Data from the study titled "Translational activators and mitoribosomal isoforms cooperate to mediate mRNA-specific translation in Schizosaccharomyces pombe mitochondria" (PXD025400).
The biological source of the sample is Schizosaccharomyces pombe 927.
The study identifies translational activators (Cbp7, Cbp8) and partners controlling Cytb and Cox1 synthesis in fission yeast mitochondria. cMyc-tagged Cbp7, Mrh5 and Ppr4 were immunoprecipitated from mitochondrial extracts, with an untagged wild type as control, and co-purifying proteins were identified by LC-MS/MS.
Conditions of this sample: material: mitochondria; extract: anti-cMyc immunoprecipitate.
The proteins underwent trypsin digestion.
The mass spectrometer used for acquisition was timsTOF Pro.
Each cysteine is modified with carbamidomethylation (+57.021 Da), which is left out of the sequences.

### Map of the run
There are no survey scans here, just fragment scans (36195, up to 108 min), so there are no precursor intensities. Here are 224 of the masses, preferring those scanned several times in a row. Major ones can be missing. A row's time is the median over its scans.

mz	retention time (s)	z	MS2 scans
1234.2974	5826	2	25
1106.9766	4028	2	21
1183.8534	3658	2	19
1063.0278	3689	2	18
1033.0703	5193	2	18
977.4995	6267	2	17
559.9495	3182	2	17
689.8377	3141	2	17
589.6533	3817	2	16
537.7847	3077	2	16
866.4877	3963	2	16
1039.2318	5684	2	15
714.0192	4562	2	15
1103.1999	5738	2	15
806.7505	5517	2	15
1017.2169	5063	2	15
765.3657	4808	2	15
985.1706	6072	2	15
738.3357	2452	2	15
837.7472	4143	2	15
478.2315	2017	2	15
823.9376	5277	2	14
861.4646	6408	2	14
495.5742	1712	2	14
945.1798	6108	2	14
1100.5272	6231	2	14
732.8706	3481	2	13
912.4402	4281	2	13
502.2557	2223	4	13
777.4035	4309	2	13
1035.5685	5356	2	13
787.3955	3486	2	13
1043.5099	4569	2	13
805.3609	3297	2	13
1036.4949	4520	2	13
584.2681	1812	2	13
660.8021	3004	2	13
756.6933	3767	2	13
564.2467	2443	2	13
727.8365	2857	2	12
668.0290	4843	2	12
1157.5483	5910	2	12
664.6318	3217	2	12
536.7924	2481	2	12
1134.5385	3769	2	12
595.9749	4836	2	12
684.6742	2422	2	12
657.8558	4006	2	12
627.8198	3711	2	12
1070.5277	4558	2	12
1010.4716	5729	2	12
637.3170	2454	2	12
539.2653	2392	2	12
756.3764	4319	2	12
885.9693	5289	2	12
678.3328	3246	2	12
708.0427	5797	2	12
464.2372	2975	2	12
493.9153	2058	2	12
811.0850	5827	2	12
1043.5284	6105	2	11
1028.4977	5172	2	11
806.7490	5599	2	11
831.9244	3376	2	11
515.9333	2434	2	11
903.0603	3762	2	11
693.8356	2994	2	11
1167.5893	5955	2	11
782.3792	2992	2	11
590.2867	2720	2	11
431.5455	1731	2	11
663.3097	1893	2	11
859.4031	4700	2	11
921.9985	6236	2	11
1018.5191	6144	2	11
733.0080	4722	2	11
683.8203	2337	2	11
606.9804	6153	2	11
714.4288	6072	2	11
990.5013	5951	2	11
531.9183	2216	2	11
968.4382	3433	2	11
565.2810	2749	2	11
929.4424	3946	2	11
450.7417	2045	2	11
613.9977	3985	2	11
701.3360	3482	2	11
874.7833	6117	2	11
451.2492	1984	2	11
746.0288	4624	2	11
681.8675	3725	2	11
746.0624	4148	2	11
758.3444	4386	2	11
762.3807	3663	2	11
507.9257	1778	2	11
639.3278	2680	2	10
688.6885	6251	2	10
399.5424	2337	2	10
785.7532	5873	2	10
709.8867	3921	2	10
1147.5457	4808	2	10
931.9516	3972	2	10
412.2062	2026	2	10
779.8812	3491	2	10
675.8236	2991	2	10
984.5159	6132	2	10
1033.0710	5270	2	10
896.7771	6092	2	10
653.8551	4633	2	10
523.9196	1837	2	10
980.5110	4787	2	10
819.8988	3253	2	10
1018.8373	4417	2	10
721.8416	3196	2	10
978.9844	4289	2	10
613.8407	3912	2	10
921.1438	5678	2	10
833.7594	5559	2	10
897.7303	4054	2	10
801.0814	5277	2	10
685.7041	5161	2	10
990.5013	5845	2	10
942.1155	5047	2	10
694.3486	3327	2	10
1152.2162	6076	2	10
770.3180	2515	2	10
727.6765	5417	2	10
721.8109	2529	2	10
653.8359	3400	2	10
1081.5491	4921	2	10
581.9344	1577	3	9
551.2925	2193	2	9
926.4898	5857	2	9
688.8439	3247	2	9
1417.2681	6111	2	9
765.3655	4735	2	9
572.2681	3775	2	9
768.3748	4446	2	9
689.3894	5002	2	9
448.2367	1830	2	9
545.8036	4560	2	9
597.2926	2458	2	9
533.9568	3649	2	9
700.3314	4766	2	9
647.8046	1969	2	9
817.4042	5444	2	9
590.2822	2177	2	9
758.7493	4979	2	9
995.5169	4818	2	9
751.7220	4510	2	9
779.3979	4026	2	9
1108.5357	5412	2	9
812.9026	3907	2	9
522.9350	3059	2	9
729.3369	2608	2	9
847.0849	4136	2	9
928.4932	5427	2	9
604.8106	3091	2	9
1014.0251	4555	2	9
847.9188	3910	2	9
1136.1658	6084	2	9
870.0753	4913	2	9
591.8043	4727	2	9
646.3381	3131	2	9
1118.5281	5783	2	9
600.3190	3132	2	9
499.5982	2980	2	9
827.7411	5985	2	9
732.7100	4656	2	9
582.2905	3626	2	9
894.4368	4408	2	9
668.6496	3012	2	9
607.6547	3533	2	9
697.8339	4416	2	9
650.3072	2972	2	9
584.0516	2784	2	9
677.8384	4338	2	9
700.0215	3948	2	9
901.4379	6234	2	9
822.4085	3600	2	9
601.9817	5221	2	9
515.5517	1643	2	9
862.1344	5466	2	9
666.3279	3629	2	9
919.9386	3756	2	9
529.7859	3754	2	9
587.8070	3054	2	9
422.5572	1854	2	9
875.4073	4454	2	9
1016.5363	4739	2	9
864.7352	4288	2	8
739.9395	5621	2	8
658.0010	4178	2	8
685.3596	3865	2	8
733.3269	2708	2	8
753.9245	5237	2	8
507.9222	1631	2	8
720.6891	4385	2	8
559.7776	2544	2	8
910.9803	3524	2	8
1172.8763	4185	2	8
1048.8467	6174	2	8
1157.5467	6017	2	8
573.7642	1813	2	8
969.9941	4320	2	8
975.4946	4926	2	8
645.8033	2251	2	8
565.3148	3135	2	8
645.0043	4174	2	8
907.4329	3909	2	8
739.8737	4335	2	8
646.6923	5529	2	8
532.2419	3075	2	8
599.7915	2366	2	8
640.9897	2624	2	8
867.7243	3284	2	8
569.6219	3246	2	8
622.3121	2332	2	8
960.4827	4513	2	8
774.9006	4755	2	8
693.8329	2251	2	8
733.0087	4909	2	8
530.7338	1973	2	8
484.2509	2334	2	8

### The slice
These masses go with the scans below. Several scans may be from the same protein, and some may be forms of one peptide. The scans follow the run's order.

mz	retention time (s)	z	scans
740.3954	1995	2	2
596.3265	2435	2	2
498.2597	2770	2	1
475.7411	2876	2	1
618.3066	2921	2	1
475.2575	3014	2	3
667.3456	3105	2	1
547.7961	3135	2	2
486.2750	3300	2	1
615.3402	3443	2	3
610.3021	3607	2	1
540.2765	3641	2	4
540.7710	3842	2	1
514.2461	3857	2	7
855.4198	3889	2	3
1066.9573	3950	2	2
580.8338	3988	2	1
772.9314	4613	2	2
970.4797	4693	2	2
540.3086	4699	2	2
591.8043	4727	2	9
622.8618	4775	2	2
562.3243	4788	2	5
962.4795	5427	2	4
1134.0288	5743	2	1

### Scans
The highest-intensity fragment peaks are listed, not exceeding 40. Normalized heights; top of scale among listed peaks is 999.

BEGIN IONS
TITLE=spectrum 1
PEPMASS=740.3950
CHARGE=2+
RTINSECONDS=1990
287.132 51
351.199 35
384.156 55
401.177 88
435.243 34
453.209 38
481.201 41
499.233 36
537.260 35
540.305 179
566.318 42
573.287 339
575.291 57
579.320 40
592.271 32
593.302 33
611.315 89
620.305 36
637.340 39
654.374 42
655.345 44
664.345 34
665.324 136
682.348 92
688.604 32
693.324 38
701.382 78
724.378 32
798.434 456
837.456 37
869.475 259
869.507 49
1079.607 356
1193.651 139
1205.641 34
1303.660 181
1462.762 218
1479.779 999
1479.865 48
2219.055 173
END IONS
Peptide: TGQNPLAPKPEEAK
Chance of being right: 90%
Alternatives: nothing close
From: Ubiquinone biosynthesis protein coq11, mitochondrial (coq11, O74482)
Peak identities: b3 287.13 | b4 401.18 | y8^2 435.24 | b5-NH3 481.20 | y10^2 540.31 | y5 573.29 | b6-H2O 593.30 | b6 611.32 | b7-H2O 664.35 | b7-NH3 665.32 | b7 682.35 | y6 701.38 | y7 798.43 | y8 869.48 | y10 1079.61 | y11 1193.65 | precursor 1479.78

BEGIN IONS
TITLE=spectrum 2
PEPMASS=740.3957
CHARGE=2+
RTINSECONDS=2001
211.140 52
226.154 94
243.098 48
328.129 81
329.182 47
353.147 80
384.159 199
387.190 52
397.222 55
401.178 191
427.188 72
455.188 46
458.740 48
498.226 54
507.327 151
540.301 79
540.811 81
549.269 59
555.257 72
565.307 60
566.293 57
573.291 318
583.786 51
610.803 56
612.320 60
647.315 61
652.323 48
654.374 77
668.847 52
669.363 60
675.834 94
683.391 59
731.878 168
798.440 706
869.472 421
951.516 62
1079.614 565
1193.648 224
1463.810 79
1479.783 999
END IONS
The same precursor as scan 1 and at about the same time. Shared peaks include scan 1's b4, y5, y7, y8, y10, y10^2 and y11.
Peptide: TGQNPLAPKPEEAK
Chance of being right: 90%
Alternatives: nothing close
From: Ubiquinone biosynthesis protein coq11, mitochondrial (coq11, O74482)
Peak identities: internal PK 226.15 | y3-H2O 329.18 | b4-NH3 384.16 | b4 401.18 | b5 498.23 | internal PLAPK 507.33 | y10^2 540.30 | y5 573.29 | precursor-NH3^2 731.88 | y7 798.44 | y8 869.47 | y10 1079.61 | y11 1193.65 | precursor 1479.78

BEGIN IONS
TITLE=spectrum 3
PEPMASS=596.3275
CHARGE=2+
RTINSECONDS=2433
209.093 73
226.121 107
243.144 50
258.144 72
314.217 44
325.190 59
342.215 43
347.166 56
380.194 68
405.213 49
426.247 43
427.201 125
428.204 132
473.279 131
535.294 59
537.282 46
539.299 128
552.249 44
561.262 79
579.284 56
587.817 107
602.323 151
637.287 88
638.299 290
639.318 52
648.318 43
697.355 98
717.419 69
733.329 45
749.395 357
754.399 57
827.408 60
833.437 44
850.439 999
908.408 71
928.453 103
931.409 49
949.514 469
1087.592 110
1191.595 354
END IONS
Peptide: NKVTFEAINR
Chance of being right: 99%
Alternatives: nothing close
From: Ubiquinone biosynthesis protein coq11, mitochondrial (coq11, O74482)
Peak identities: b2-NH3 226.12 | b2 243.14 | a3 314.22 | b3-NH3 325.19 | b3 342.22 | y4 473.28 | y9^2 539.30 | precursor-NH3^2 587.82 | y5 602.32 | y6 749.40 | y7 850.44 | y8 949.51

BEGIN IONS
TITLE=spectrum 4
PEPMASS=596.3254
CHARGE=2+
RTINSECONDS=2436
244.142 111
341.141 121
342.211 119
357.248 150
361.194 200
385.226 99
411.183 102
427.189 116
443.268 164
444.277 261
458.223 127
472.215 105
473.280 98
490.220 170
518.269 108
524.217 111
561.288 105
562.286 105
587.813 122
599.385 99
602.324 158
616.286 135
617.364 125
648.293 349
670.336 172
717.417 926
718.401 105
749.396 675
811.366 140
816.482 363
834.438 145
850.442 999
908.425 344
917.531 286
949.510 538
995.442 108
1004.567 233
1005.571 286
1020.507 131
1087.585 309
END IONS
Same precursor as scan 3 and at about the same time. The peaks in common include scan 3's b3, y4, y5, y6, y7 and y8.
Peptide: NKVTFEAINR
Chance of being right: 99%
Alternatives: nothing close
From: Ubiquinone biosynthesis protein coq11, mitochondrial (coq11, O74482)
Peak identities: b3 342.21 | y3-NH3 385.23 | b4 443.27 | y4 473.28 | precursor-NH3^2 587.81 | y5 602.32 | y6 749.40 | y7 850.44 | y8 949.51
Looks chimeric with: STSTVTTASPIK [z=2] - y3 357.25 | y7 717.42 | y8 816.48 | y9 917.53 | y10 1004.57

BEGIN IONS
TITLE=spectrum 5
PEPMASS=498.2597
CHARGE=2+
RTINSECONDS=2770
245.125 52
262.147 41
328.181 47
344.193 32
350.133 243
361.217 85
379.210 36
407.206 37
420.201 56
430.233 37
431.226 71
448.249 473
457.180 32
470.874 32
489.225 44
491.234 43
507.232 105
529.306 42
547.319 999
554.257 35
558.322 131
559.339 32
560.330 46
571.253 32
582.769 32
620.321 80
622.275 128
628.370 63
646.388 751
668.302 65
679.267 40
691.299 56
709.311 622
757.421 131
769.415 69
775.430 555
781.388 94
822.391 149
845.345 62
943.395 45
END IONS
Peptide: GYEVVSVSR
Chance of being right: 99%
Alternatives: nothing close
From: Ubiquinone biosynthesis protein coq11, mitochondrial (coq11, O74482)
Peak identities: y2-NH3 245.13 | y2 262.15 | y3-NH3 344.19 | b3 350.13 | y3 361.22 | y7-H2O^2 379.21 | y4-H2O 430.23 | y4-NH3 431.23 | y4 448.25 | y5-H2O 529.31 | y5 547.32 | y6-H2O 628.37 | y6 646.39 | y7-H2O 757.42 | y7 775.43

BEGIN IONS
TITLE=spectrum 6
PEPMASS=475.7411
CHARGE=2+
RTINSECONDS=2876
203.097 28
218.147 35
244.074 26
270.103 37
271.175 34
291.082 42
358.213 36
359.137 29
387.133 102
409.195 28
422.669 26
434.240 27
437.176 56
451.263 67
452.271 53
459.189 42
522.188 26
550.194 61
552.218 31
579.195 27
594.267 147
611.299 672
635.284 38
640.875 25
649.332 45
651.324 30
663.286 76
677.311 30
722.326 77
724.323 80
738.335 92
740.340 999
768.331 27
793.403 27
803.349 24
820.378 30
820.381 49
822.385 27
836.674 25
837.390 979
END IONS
Peptide: LPECYIR
Chance of being right: 99%
Alternatives: nothing close
From: LSM complex subunit lsm4 (lsm4, O14352)
Peak identities: y2-NH3 271.18 | internal PEC 387.13 | y3-NH3 434.24 | y3 451.26 | internal PECY 550.19 | y4-NH3 594.27 | y4 611.30 | a5 635.28 | b5 663.29 | y5-H2O 722.33 | y5 740.34 | y6-NH3 820.38 | y6 837.39

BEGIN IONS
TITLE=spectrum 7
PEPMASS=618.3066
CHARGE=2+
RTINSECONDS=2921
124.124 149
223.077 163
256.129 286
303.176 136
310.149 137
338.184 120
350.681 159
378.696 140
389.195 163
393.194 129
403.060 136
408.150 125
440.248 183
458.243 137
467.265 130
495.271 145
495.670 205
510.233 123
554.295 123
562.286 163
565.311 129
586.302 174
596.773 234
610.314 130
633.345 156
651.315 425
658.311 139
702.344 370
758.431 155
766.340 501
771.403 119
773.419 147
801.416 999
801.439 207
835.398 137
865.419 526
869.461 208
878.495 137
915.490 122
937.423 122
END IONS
Peptide: EQIVDEVM[Oxidation]TR
Chance of being right: 90%
Alternatives: nothing close
From: Flavohemoprotein (SPAC869.02c, Q9URY5)
Peak identities: precursor-CH4SO^2 586.30 | y5 651.32 | y6-CH4SO 702.34 | y6 766.34 | y7-CH4SO 801.42 | y7 865.42

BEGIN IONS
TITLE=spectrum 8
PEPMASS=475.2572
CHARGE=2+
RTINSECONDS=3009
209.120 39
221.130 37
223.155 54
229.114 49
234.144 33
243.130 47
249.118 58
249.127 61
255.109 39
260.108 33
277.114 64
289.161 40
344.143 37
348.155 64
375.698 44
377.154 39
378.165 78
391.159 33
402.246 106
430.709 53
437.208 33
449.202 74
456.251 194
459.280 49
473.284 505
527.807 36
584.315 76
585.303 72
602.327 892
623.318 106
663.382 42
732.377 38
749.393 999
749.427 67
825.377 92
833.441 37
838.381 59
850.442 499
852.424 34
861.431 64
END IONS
Against scan 4, this peptide measures about 242.14 Da lighter. The peaks in common include scan 4's y4, y5, y6 and y7.
Peptide: VTFEAINR
Chance of being right: 99%
Alternatives: nothing close
From: Ubiquinone biosynthesis protein coq11, mitochondrial (coq11, O74482)
Peak identities: y2 289.16 | internal FEA 348.16 | internal TFE 378.17 | y3 402.25 | internal TFEA 449.20 | y4-NH3 456.25 | y4 473.28 | y5-H2O 584.32 | y5-NH3 585.30 | y5 602.33 | y6 749.39 | y7 850.44

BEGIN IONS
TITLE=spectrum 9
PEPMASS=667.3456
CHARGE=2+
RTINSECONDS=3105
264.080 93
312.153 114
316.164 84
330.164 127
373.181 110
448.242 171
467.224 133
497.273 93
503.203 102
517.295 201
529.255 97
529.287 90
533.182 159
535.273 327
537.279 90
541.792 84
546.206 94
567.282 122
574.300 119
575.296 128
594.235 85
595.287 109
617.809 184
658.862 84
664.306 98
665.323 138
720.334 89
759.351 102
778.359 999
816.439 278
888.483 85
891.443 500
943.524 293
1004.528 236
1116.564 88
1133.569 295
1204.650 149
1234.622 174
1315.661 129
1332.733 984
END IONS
Peptide: VTELINESSDVK
Chance of being right: 99%
Alternatives: nothing close
From: Flavohemoprotein (SPAC869.02c, Q9URY5)
Peak identities: b3-H2O 312.15 | b3 330.16 | y4 448.24 | y5 535.27 | y10^2 567.28 | y11^2 617.81 | y6 664.31 | y7 778.36 | y8 891.44 | y9 1004.53 | y10 1133.57 | y11 1234.62

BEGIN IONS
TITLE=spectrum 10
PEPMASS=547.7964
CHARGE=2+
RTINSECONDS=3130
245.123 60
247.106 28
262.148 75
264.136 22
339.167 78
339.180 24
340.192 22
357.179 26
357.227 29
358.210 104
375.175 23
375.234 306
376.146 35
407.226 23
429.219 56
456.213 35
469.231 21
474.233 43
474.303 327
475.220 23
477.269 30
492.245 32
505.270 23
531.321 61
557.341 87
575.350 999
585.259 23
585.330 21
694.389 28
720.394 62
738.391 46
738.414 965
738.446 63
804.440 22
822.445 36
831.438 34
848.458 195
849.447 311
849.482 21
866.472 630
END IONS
Peptide: EVQYTVLSR
Chance of being right: 99%
Alternatives: nothing close
From: Vacuolar transporter chaperone complex subunit 4 (vtc4, P78810)
Peak identities: y2-NH3 245.12 | y2 262.15 | b3-H2O 339.17 | b3 357.18 | y3-H2O 357.23 | y3-NH3 358.21 | y3 375.23 | y4 474.30 | internal YTVL 477.27 | internal VQYT 492.25 | y5-H2O 557.34 | y5 575.35 | y6 738.41 | y7-H2O 848.46 | y7-NH3 849.45 | y7 866.47

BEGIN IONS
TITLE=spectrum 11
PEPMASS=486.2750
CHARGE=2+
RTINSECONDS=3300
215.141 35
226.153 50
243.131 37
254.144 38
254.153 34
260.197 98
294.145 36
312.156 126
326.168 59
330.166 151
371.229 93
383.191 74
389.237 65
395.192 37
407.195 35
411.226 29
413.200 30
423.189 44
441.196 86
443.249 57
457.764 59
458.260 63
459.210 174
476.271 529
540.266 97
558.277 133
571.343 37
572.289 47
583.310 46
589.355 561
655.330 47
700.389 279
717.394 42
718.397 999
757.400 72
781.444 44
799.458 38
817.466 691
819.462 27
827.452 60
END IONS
Peptide: GPVEISELK
Chance of being right: 99%
Alternatives: nothing close
From: Ubiquinone biosynthesis protein coq11, mitochondrial (coq11, O74482)
Peak identities: a3 226.15 | b3 254.15 | y2 260.20 | internal EIS-H2O 312.16 | internal PVE 326.17 | internal EIS 330.17 | y3-H2O 371.23 | b4 383.19 | y3 389.24 | internal ISEL 443.25 | y8^2 457.76 | y4-H2O 458.26 | internal EISE 459.21 | y4 476.27 | y5-H2O 571.34 | b6 583.31 | y5 589.36 | internal PVEISE 655.33 | y6-H2O 700.39 | y6 718.40 | y7-H2O 799.46 | y7 817.47

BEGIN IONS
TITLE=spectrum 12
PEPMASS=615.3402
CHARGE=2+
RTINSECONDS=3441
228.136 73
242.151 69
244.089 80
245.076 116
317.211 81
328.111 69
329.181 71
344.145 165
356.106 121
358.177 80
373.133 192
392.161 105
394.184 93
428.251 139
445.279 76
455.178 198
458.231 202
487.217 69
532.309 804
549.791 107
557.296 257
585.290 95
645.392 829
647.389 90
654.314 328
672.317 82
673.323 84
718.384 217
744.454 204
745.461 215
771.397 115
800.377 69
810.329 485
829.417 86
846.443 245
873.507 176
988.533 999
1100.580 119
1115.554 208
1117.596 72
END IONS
Peptide: IQDEVLSQVAK
Chance of being right: 99%
Alternatives: nothing close
From: LSM complex subunit lsm4 (lsm4, O14352)
Peak identities: internal QV 228.14 | b2 242.15 | internal DE 245.08 | a3 329.18 | internal DEV 344.15 | y4-NH3 428.25 | y4 445.28 | y5 532.31 | y10-H2O^2 549.79 | a5 557.30 | b5 585.29 | y6 645.39 | y7 744.45 | y8 873.51 | y9 988.53

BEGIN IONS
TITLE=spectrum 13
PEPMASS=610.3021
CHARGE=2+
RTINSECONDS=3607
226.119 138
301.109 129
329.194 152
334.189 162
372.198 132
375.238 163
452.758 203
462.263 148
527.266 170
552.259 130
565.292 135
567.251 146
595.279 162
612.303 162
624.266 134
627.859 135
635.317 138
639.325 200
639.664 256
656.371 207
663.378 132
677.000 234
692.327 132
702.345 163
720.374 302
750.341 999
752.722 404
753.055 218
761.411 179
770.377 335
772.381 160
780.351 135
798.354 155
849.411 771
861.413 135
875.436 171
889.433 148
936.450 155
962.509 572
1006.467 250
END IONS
Compared with scan 7, this peptide measures about 16.01 Da lighter. Shifted by that mass: scan 7's y5 to 635.32, y6 to 750.34, y7 to 849.41.
Peptide: EQIVDEVMTR
Chance of being right: 90%
Alternatives: nothing close
From: Flavohemoprotein (SPAC869.02c, Q9URY5)
Peak identities: y5 635.32 | y6 750.34 | y7 849.41 | y8 962.51

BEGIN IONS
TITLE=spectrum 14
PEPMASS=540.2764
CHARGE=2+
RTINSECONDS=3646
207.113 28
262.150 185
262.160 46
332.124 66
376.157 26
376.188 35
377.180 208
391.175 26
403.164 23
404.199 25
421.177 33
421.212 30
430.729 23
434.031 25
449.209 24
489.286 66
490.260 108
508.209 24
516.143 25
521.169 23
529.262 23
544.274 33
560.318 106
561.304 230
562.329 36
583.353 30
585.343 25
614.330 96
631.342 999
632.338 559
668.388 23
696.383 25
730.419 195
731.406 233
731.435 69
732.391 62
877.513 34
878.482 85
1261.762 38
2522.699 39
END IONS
Peptide: DSFVAALNSR
Chance of being right: 99%
Alternatives: nothing close
From: Vacuolar transporter chaperone complex subunit 4 (vtc4, P78810)
Peak identities: y2 262.15 | b3-H2O 332.12 | y3 376.19 | y8-NH3^2 430.73 | b4 449.21 | y4 489.29 | y5 560.32 | y6-NH3 614.33 | y6 631.34 | y7 730.42

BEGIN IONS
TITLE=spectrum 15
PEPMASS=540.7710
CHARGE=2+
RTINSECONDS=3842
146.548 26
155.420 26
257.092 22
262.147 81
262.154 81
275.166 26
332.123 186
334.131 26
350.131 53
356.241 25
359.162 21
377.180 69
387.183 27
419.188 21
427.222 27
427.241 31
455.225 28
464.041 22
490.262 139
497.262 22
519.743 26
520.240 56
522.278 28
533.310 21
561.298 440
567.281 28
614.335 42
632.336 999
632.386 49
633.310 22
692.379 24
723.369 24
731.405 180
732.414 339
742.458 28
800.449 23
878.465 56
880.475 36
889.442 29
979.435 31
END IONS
Against scan 14, this peptide measures about 0.99 Da heavier. Shared peaks include that scan's y2. Shifted by that mass: scan 14's y3 to 377.18, y4 to 490.26, y5 to 561.30, y6 to 632.34, y7 to 731.41.
Peptide: DSFVAALN[Deamidated]SR
Chance of being right: 99%
Alternatives: nothing close
From: Vacuolar transporter chaperone complex subunit 4 (vtc4, P78810)
Peak identities: y2 262.15 | b3-H2O 332.12 | b3 350.13 | y3-H2O 359.16 | y3 377.18 | y4 490.26 | b5 520.24 | y5 561.30 | y6-H2O 614.34 | y6 632.34 | y7 731.41 | y8 878.47

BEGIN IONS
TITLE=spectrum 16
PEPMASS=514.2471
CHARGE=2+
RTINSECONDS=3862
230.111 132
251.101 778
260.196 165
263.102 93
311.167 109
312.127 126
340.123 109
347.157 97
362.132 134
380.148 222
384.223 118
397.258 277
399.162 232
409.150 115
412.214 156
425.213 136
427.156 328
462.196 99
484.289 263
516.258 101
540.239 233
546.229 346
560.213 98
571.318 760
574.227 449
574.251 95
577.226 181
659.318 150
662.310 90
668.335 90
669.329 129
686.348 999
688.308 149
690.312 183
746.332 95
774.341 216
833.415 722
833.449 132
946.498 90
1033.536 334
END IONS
Peptide: unknown

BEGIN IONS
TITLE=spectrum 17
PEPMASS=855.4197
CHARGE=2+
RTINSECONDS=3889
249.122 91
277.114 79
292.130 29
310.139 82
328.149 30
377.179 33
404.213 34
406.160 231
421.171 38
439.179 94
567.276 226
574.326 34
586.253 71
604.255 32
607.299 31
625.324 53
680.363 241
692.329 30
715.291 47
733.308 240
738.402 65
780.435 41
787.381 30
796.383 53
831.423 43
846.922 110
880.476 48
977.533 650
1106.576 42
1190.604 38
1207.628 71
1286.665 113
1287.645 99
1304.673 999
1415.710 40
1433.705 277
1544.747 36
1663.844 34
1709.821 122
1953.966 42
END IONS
Peptide: FEEPTEPTVIYEQK
Chance of being right: 99%
Alternatives: nothing close
From: Vacuolar transporter chaperone complex subunit 4 (vtc4, P78810)
Peak identities: a2 249.12 | b2 277.11 | internal EPT-H2O 310.14 | internal EPT 328.15 | y3 404.21 | b3 406.16 | internal YEQ 421.17 | y4 567.28 | internal PTVIY 574.33 | b5-H2O 586.25 | b5 604.26 | y5 680.36 | b6-H2O 715.29 | b6 733.31 | y7 880.48 | y8 977.53 | y9 1106.58 | y10-NH3 1190.60 | y10 1207.63 | y11-H2O 1286.67 | y11-NH3 1287.65 | y11 1304.67 | y12-H2O 1415.71 | y12 1433.71 | y13-H2O 1544.75 | precursor 1709.82

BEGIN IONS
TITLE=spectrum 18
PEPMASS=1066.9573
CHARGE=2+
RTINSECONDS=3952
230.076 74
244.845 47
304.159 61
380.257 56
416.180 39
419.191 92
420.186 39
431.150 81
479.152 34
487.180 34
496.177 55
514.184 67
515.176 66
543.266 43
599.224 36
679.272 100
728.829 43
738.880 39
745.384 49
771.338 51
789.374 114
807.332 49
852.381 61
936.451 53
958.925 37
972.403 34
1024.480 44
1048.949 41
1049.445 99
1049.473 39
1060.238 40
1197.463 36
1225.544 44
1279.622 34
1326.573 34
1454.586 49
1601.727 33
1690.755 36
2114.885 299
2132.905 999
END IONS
Peptide: NDNSTFQTSDSFQELDER
Chance of being right: 99%
Alternatives: nothing close
From: Vacuolar transporter chaperone complex subunit 4 (vtc4, P78810)
Peak identities: b2 230.08 | y2 304.16 | y3 419.19 | b4 431.15 | b5-H2O 514.18 | b5-NH3 515.18 | b6 679.27 | y6 789.37 | b7 807.33 | y7 936.45 | b11 1197.46 | y10 1225.54 | y11 1326.57 | b13-H2O 1454.59 | y13 1601.73 | precursor 2132.91

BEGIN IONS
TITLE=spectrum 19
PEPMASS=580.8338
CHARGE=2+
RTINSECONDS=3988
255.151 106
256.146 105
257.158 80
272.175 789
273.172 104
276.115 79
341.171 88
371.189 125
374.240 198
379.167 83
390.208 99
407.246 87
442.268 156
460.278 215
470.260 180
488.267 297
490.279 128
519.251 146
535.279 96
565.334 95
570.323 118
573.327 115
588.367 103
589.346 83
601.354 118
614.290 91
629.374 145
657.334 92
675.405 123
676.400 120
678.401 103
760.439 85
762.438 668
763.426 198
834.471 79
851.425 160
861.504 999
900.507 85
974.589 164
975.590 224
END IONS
Peptide: WIVSSTLVQK
Chance of being right: 99%
Alternatives: nothing close
From: Dynein light chain Tctex-type (dlc1, Q9UTS6)
Peak identities: a2 272.18 | y3 374.24 | internal TLVQ 442.27 | y5 588.37 | y6 675.41 | y7 762.44 | y8 861.50 | y9 974.59

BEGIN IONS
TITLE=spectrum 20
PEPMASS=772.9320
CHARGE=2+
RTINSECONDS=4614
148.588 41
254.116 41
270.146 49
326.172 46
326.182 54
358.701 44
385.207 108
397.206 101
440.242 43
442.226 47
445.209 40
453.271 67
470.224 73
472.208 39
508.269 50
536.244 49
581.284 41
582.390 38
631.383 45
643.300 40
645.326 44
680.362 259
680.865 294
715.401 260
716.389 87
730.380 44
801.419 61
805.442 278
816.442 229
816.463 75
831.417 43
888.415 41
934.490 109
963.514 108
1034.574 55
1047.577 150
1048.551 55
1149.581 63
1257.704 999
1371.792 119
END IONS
Peptide: SSIPILESSGVNLTK
Chance of being right: 90%
Alternatives: nothing close
From: Flavohemoprotein (SPAC869.02c, Q9URY5)
Peak identities: b3-H2O 270.15 | b4 385.21 | internal PILE 453.27 | y6 631.38 | y8 805.44 | y9 934.49 | y10 1047.58 | y12 1257.70

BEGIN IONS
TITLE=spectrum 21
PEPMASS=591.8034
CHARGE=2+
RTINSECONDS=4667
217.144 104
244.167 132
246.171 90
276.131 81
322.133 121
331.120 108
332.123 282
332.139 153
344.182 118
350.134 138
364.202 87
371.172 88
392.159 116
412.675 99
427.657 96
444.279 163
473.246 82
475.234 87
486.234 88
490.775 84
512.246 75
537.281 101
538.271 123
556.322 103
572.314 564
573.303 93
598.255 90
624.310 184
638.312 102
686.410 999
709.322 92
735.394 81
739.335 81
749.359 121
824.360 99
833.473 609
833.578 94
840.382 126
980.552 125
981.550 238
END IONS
Peptide: DSFFLETVPK
Chance of being right: 99%
Alternatives: nothing close
From: Vacuolar transporter chaperone complex subunit 4 (vtc4, P78810)
Peak identities: y2 244.17 | b3-H2O 332.12 | internal LET 344.18 | b3 350.13 | y4 444.28 | y8^2 490.78 | y6 686.41 | b6 739.34 | y7 833.47 | b7 840.38 | y8 980.55

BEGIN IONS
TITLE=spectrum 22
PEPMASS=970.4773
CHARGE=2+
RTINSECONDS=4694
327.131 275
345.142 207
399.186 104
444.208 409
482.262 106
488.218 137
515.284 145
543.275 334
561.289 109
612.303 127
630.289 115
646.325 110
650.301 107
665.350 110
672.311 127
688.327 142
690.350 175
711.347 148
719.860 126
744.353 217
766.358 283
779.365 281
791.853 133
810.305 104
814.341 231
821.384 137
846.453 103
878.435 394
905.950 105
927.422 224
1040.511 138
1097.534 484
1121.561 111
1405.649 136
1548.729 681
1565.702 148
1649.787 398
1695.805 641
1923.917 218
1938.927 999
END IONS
Peptide: DASAVVNSVGILM[Oxidation]ENNYK
Chance of being right: 90%
Alternatives: nothing close
From: Ubiquinone biosynthesis protein coq11, mitochondrial (coq11, O74482)
Peak identities: b4-H2O 327.13 | b4 345.14 | b5 444.21 | a6 515.28 | b6 543.28 | b8 744.35 | y6 814.34 | y7 927.42 | y8 1040.51 | y9 1097.53

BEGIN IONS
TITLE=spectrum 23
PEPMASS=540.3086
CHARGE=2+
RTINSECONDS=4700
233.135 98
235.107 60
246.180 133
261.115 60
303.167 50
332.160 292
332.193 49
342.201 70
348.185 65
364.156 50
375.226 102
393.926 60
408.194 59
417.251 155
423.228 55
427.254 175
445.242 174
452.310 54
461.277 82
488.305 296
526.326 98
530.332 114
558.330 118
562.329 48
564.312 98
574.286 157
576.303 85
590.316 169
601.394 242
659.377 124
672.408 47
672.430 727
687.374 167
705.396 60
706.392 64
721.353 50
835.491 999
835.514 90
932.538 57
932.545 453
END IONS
Peptide: FPYAILEVK
Chance of being right: 99%
Alternatives: nothing close
From: Vacuolar transporter chaperone complex subunit 4 (vtc4, P78810)
Peak identities: internal YA 235.11 | y2 246.18 | internal PYA 332.16 | internal LEV 342.20 | y3 375.23 | b3 408.19 | internal AILE 427.25 | internal PYAI 445.24 | internal YAIL 461.28 | y4 488.31 | internal PYAIL 558.33 | y5 601.39 | y6 672.43 | b6-H2O 687.37 | b6 705.40 | y7 835.49 | y8 932.55

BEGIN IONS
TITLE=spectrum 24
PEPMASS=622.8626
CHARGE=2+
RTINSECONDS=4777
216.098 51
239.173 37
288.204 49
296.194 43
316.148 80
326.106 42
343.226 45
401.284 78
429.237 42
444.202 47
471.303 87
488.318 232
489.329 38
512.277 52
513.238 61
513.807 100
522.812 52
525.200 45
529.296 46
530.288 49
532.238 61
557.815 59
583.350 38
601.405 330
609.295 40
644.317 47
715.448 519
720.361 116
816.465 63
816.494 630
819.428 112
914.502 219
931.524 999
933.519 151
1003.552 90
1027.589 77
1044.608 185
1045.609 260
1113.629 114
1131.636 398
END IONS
Peptide: ISLDTNLSLIR
Chance of being right: 99%
Alternatives: nothing close
From: Vacuolar transporter chaperone complex subunit 4 (vtc4, P78810)
Peak identities: internal TN 216.10 | y2 288.20 | b3-H2O 296.19 | y3 401.28 | b4 429.24 | y4 488.32 | b5-H2O 512.28 | y9-H2O^2 513.81 | y9^2 522.81 | b5 530.29 | y10-NH3^2 557.82 | y5 601.41 | b6 644.32 | y6 715.45 | y7 816.49 | y8-NH3 914.50 | y8 931.52 | y9-NH3 1027.59 | y9 1044.61 | y10-H2O 1113.63 | y10 1131.64

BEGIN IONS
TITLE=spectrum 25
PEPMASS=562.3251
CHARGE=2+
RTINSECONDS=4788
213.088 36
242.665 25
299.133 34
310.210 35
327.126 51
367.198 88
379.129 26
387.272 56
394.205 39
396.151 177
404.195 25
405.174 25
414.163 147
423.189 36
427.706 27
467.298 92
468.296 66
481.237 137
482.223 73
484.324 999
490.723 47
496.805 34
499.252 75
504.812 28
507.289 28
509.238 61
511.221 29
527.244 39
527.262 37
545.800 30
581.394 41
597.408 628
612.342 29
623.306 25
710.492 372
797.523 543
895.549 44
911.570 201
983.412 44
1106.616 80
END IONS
Peptide: DPNSLLPVLR
Chance of being right: 99%
Alternatives: nothing close
From: Ubiquinone biosynthesis protein coq11, mitochondrial (coq11, O74482)
Peak identities: b2 213.09 | a3 299.13 | internal LPV 310.21 | b3 327.13 | y3 387.27 | b4-H2O 396.15 | b4 414.16 | y4-NH3 467.30 | y4 484.32 | a5 499.25 | y9^2 504.81 | b5-H2O 509.24 | b5 527.24 | y5 597.41 | b6-NH3 623.31 | y6 710.49 | y7 797.52 | y8 911.57

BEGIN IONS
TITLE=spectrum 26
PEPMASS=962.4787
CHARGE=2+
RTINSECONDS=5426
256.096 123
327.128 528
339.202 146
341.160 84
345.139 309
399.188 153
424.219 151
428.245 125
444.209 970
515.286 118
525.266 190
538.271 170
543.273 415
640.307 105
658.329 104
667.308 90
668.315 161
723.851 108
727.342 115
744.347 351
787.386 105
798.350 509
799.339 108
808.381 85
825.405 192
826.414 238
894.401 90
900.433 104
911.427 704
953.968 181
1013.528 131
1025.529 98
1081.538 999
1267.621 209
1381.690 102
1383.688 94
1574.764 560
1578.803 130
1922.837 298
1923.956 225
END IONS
Relative to scan 22, the neutral mass is about 16.00 Da lighter. Recurring here: scan 22's b4, b5, b6 and b8. Moved by the same mass: scan 22's y6 to 798.35, y7 to 911.43, y9 to 1081.54.
Peptide: DASAVVNSVGILMENNYK
Chance of being right: 99%
Alternatives: nothing close
From: Ubiquinone biosynthesis protein coq11, mitochondrial (coq11, O74482)
Peak identities: b3-H2O 256.10 | b4-H2O 327.13 | b4 345.14 | y3 424.22 | b5 444.21 | a6 515.29 | b6-H2O 525.27 | y4 538.27 | b6 543.27 | y5 667.31 | b8 744.35 | y6 798.35 | b9-H2O 825.41 | y7-NH3 894.40 | b10 900.43 | y7 911.43 | precursor-NH3^2 953.97 | b11 1013.53 | y9 1081.54 | y11 1267.62 | y12 1381.69 | precursor 1923.96

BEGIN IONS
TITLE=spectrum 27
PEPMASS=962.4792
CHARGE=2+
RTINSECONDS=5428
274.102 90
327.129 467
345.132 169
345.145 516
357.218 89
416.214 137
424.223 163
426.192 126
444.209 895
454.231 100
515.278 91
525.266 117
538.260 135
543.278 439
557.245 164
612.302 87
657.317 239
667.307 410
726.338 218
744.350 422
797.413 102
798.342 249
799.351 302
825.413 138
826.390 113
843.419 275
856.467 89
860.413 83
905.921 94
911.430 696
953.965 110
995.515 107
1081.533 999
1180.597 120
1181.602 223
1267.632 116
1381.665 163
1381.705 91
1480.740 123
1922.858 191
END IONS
The same precursor as scan 26 and at about the same time. The peaks in common include scan 26's y3, y4, y5, y6, y7, y9, y11 and y12.
Peptide: DASAVVNSVGILMENNYK
Chance of being right: 99%
Alternatives: nothing close
From: Ubiquinone biosynthesis protein coq11, mitochondrial (coq11, O74482)
Peak identities: b3 274.10 | b4-H2O 327.13 | b4 345.15 | a5 416.21 | y3 424.22 | b5-H2O 426.19 | b5 444.21 | a6 515.28 | b6-H2O 525.27 | y4 538.26 | b6 543.28 | b7 657.32 | y5 667.31 | b8-H2O 726.34 | b8 744.35 | y6 798.34 | b9-H2O 825.41 | b9-NH3 826.39 | b9 843.42 | y7 911.43 | precursor-NH3^2 953.97 | b11-H2O 995.52 | y9 1081.53 | y10 1180.60 | y11 1267.63 | y12 1381.67 | y13 1480.74

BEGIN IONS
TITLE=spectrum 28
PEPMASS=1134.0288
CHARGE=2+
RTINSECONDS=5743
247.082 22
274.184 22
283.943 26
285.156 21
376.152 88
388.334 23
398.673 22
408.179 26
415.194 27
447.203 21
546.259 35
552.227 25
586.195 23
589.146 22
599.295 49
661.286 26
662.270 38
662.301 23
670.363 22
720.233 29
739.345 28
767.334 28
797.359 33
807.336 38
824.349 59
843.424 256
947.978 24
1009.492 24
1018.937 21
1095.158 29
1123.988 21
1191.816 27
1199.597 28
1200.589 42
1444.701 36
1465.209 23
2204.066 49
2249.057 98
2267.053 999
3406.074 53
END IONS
Peptide: M[Oxidation]DIGIDYPFDQLPDEDIVR
Chance of being right: 90%
Alternatives: nothing close
From: Vacuolar transporter chaperone complex subunit 4 (vtc4, P78810)
Peak identities: y2 274.18 | b3 376.15 | b5 546.26 | b6 661.29 | b7 824.35 | y7 843.42 | y10 1199.60 | precursor 2267.05

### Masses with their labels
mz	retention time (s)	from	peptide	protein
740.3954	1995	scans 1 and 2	TGQNPLAPKPEEAK	coq11
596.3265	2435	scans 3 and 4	NKVTFEAINR	coq11
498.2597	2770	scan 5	GYEVVSVSR	coq11
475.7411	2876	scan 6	LPECYIR	lsm4
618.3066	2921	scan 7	EQIVDEVM[Oxidation]TR	SPAC869.02c
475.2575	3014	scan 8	VTFEAINR	coq11
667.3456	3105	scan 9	VTELINESSDVK	SPAC869.02c
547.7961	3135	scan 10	EVQYTVLSR	vtc4
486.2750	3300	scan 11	GPVEISELK	coq11
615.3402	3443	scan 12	IQDEVLSQVAK	lsm4
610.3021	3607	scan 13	EQIVDEVMTR	SPAC869.02c
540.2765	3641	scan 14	DSFVAALNSR	vtc4
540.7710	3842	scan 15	DSFVAALN[Deamidated]SR	vtc4
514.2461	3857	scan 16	unlabelled	-
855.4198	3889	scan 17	FEEPTEPTVIYEQK	vtc4
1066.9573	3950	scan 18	NDNSTFQTSDSFQELDER	vtc4
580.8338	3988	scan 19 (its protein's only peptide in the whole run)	WIVSSTLVQK	dlc1 (rests on one peptide)
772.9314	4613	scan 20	SSIPILESSGVNLTK	SPAC869.02c
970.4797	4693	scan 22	DASAVVNSVGILM[Oxidation]ENNYK	coq11
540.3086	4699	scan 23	FPYAILEVK	vtc4
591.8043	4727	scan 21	DSFFLETVPK	vtc4
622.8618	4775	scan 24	ISLDTNLSLIR	vtc4
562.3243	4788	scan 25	DPNSLLPVLR	coq11
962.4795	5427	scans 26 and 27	DASAVVNSVGILMENNYK	coq11
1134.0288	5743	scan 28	M[Oxidation]DIGIDYPFDQLPDEDIVR	vtc4

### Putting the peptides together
- Scans 1, 2, 3, 4, 5, 8, 11, 22, 25, 26 and 27: 7 peptides of Ubiquinone biosynthesis protein coq11, mitochondrial (coq11, O74482). These scans cover residues 24-32, 58-85, 109-122, 126-135 and 257-265 of its 276 residues.
- Scans 6 and 12: 2 peptides of LSM complex subunit lsm4 (lsm4, O14352). These scans cover residues 56-62 and 71-81 of its 121 residues.
- Scans 7, 9, 13 and 20: 3 peptides of Flavohemoprotein (SPAC869.02c, Q9URY5). These scans cover residues 41-55, 184-195 and 365-374 of its 427 residues.
- Scans 10, 14, 15, 17, 18, 21, 23, 24 and 28: 8 peptides of Vacuolar transporter chaperone complex subunit 4 (vtc4, P78810). These scans cover residues 339-347, 372-382, 396-423, 536-553, 566-575 and 581-604 of its 721 residues.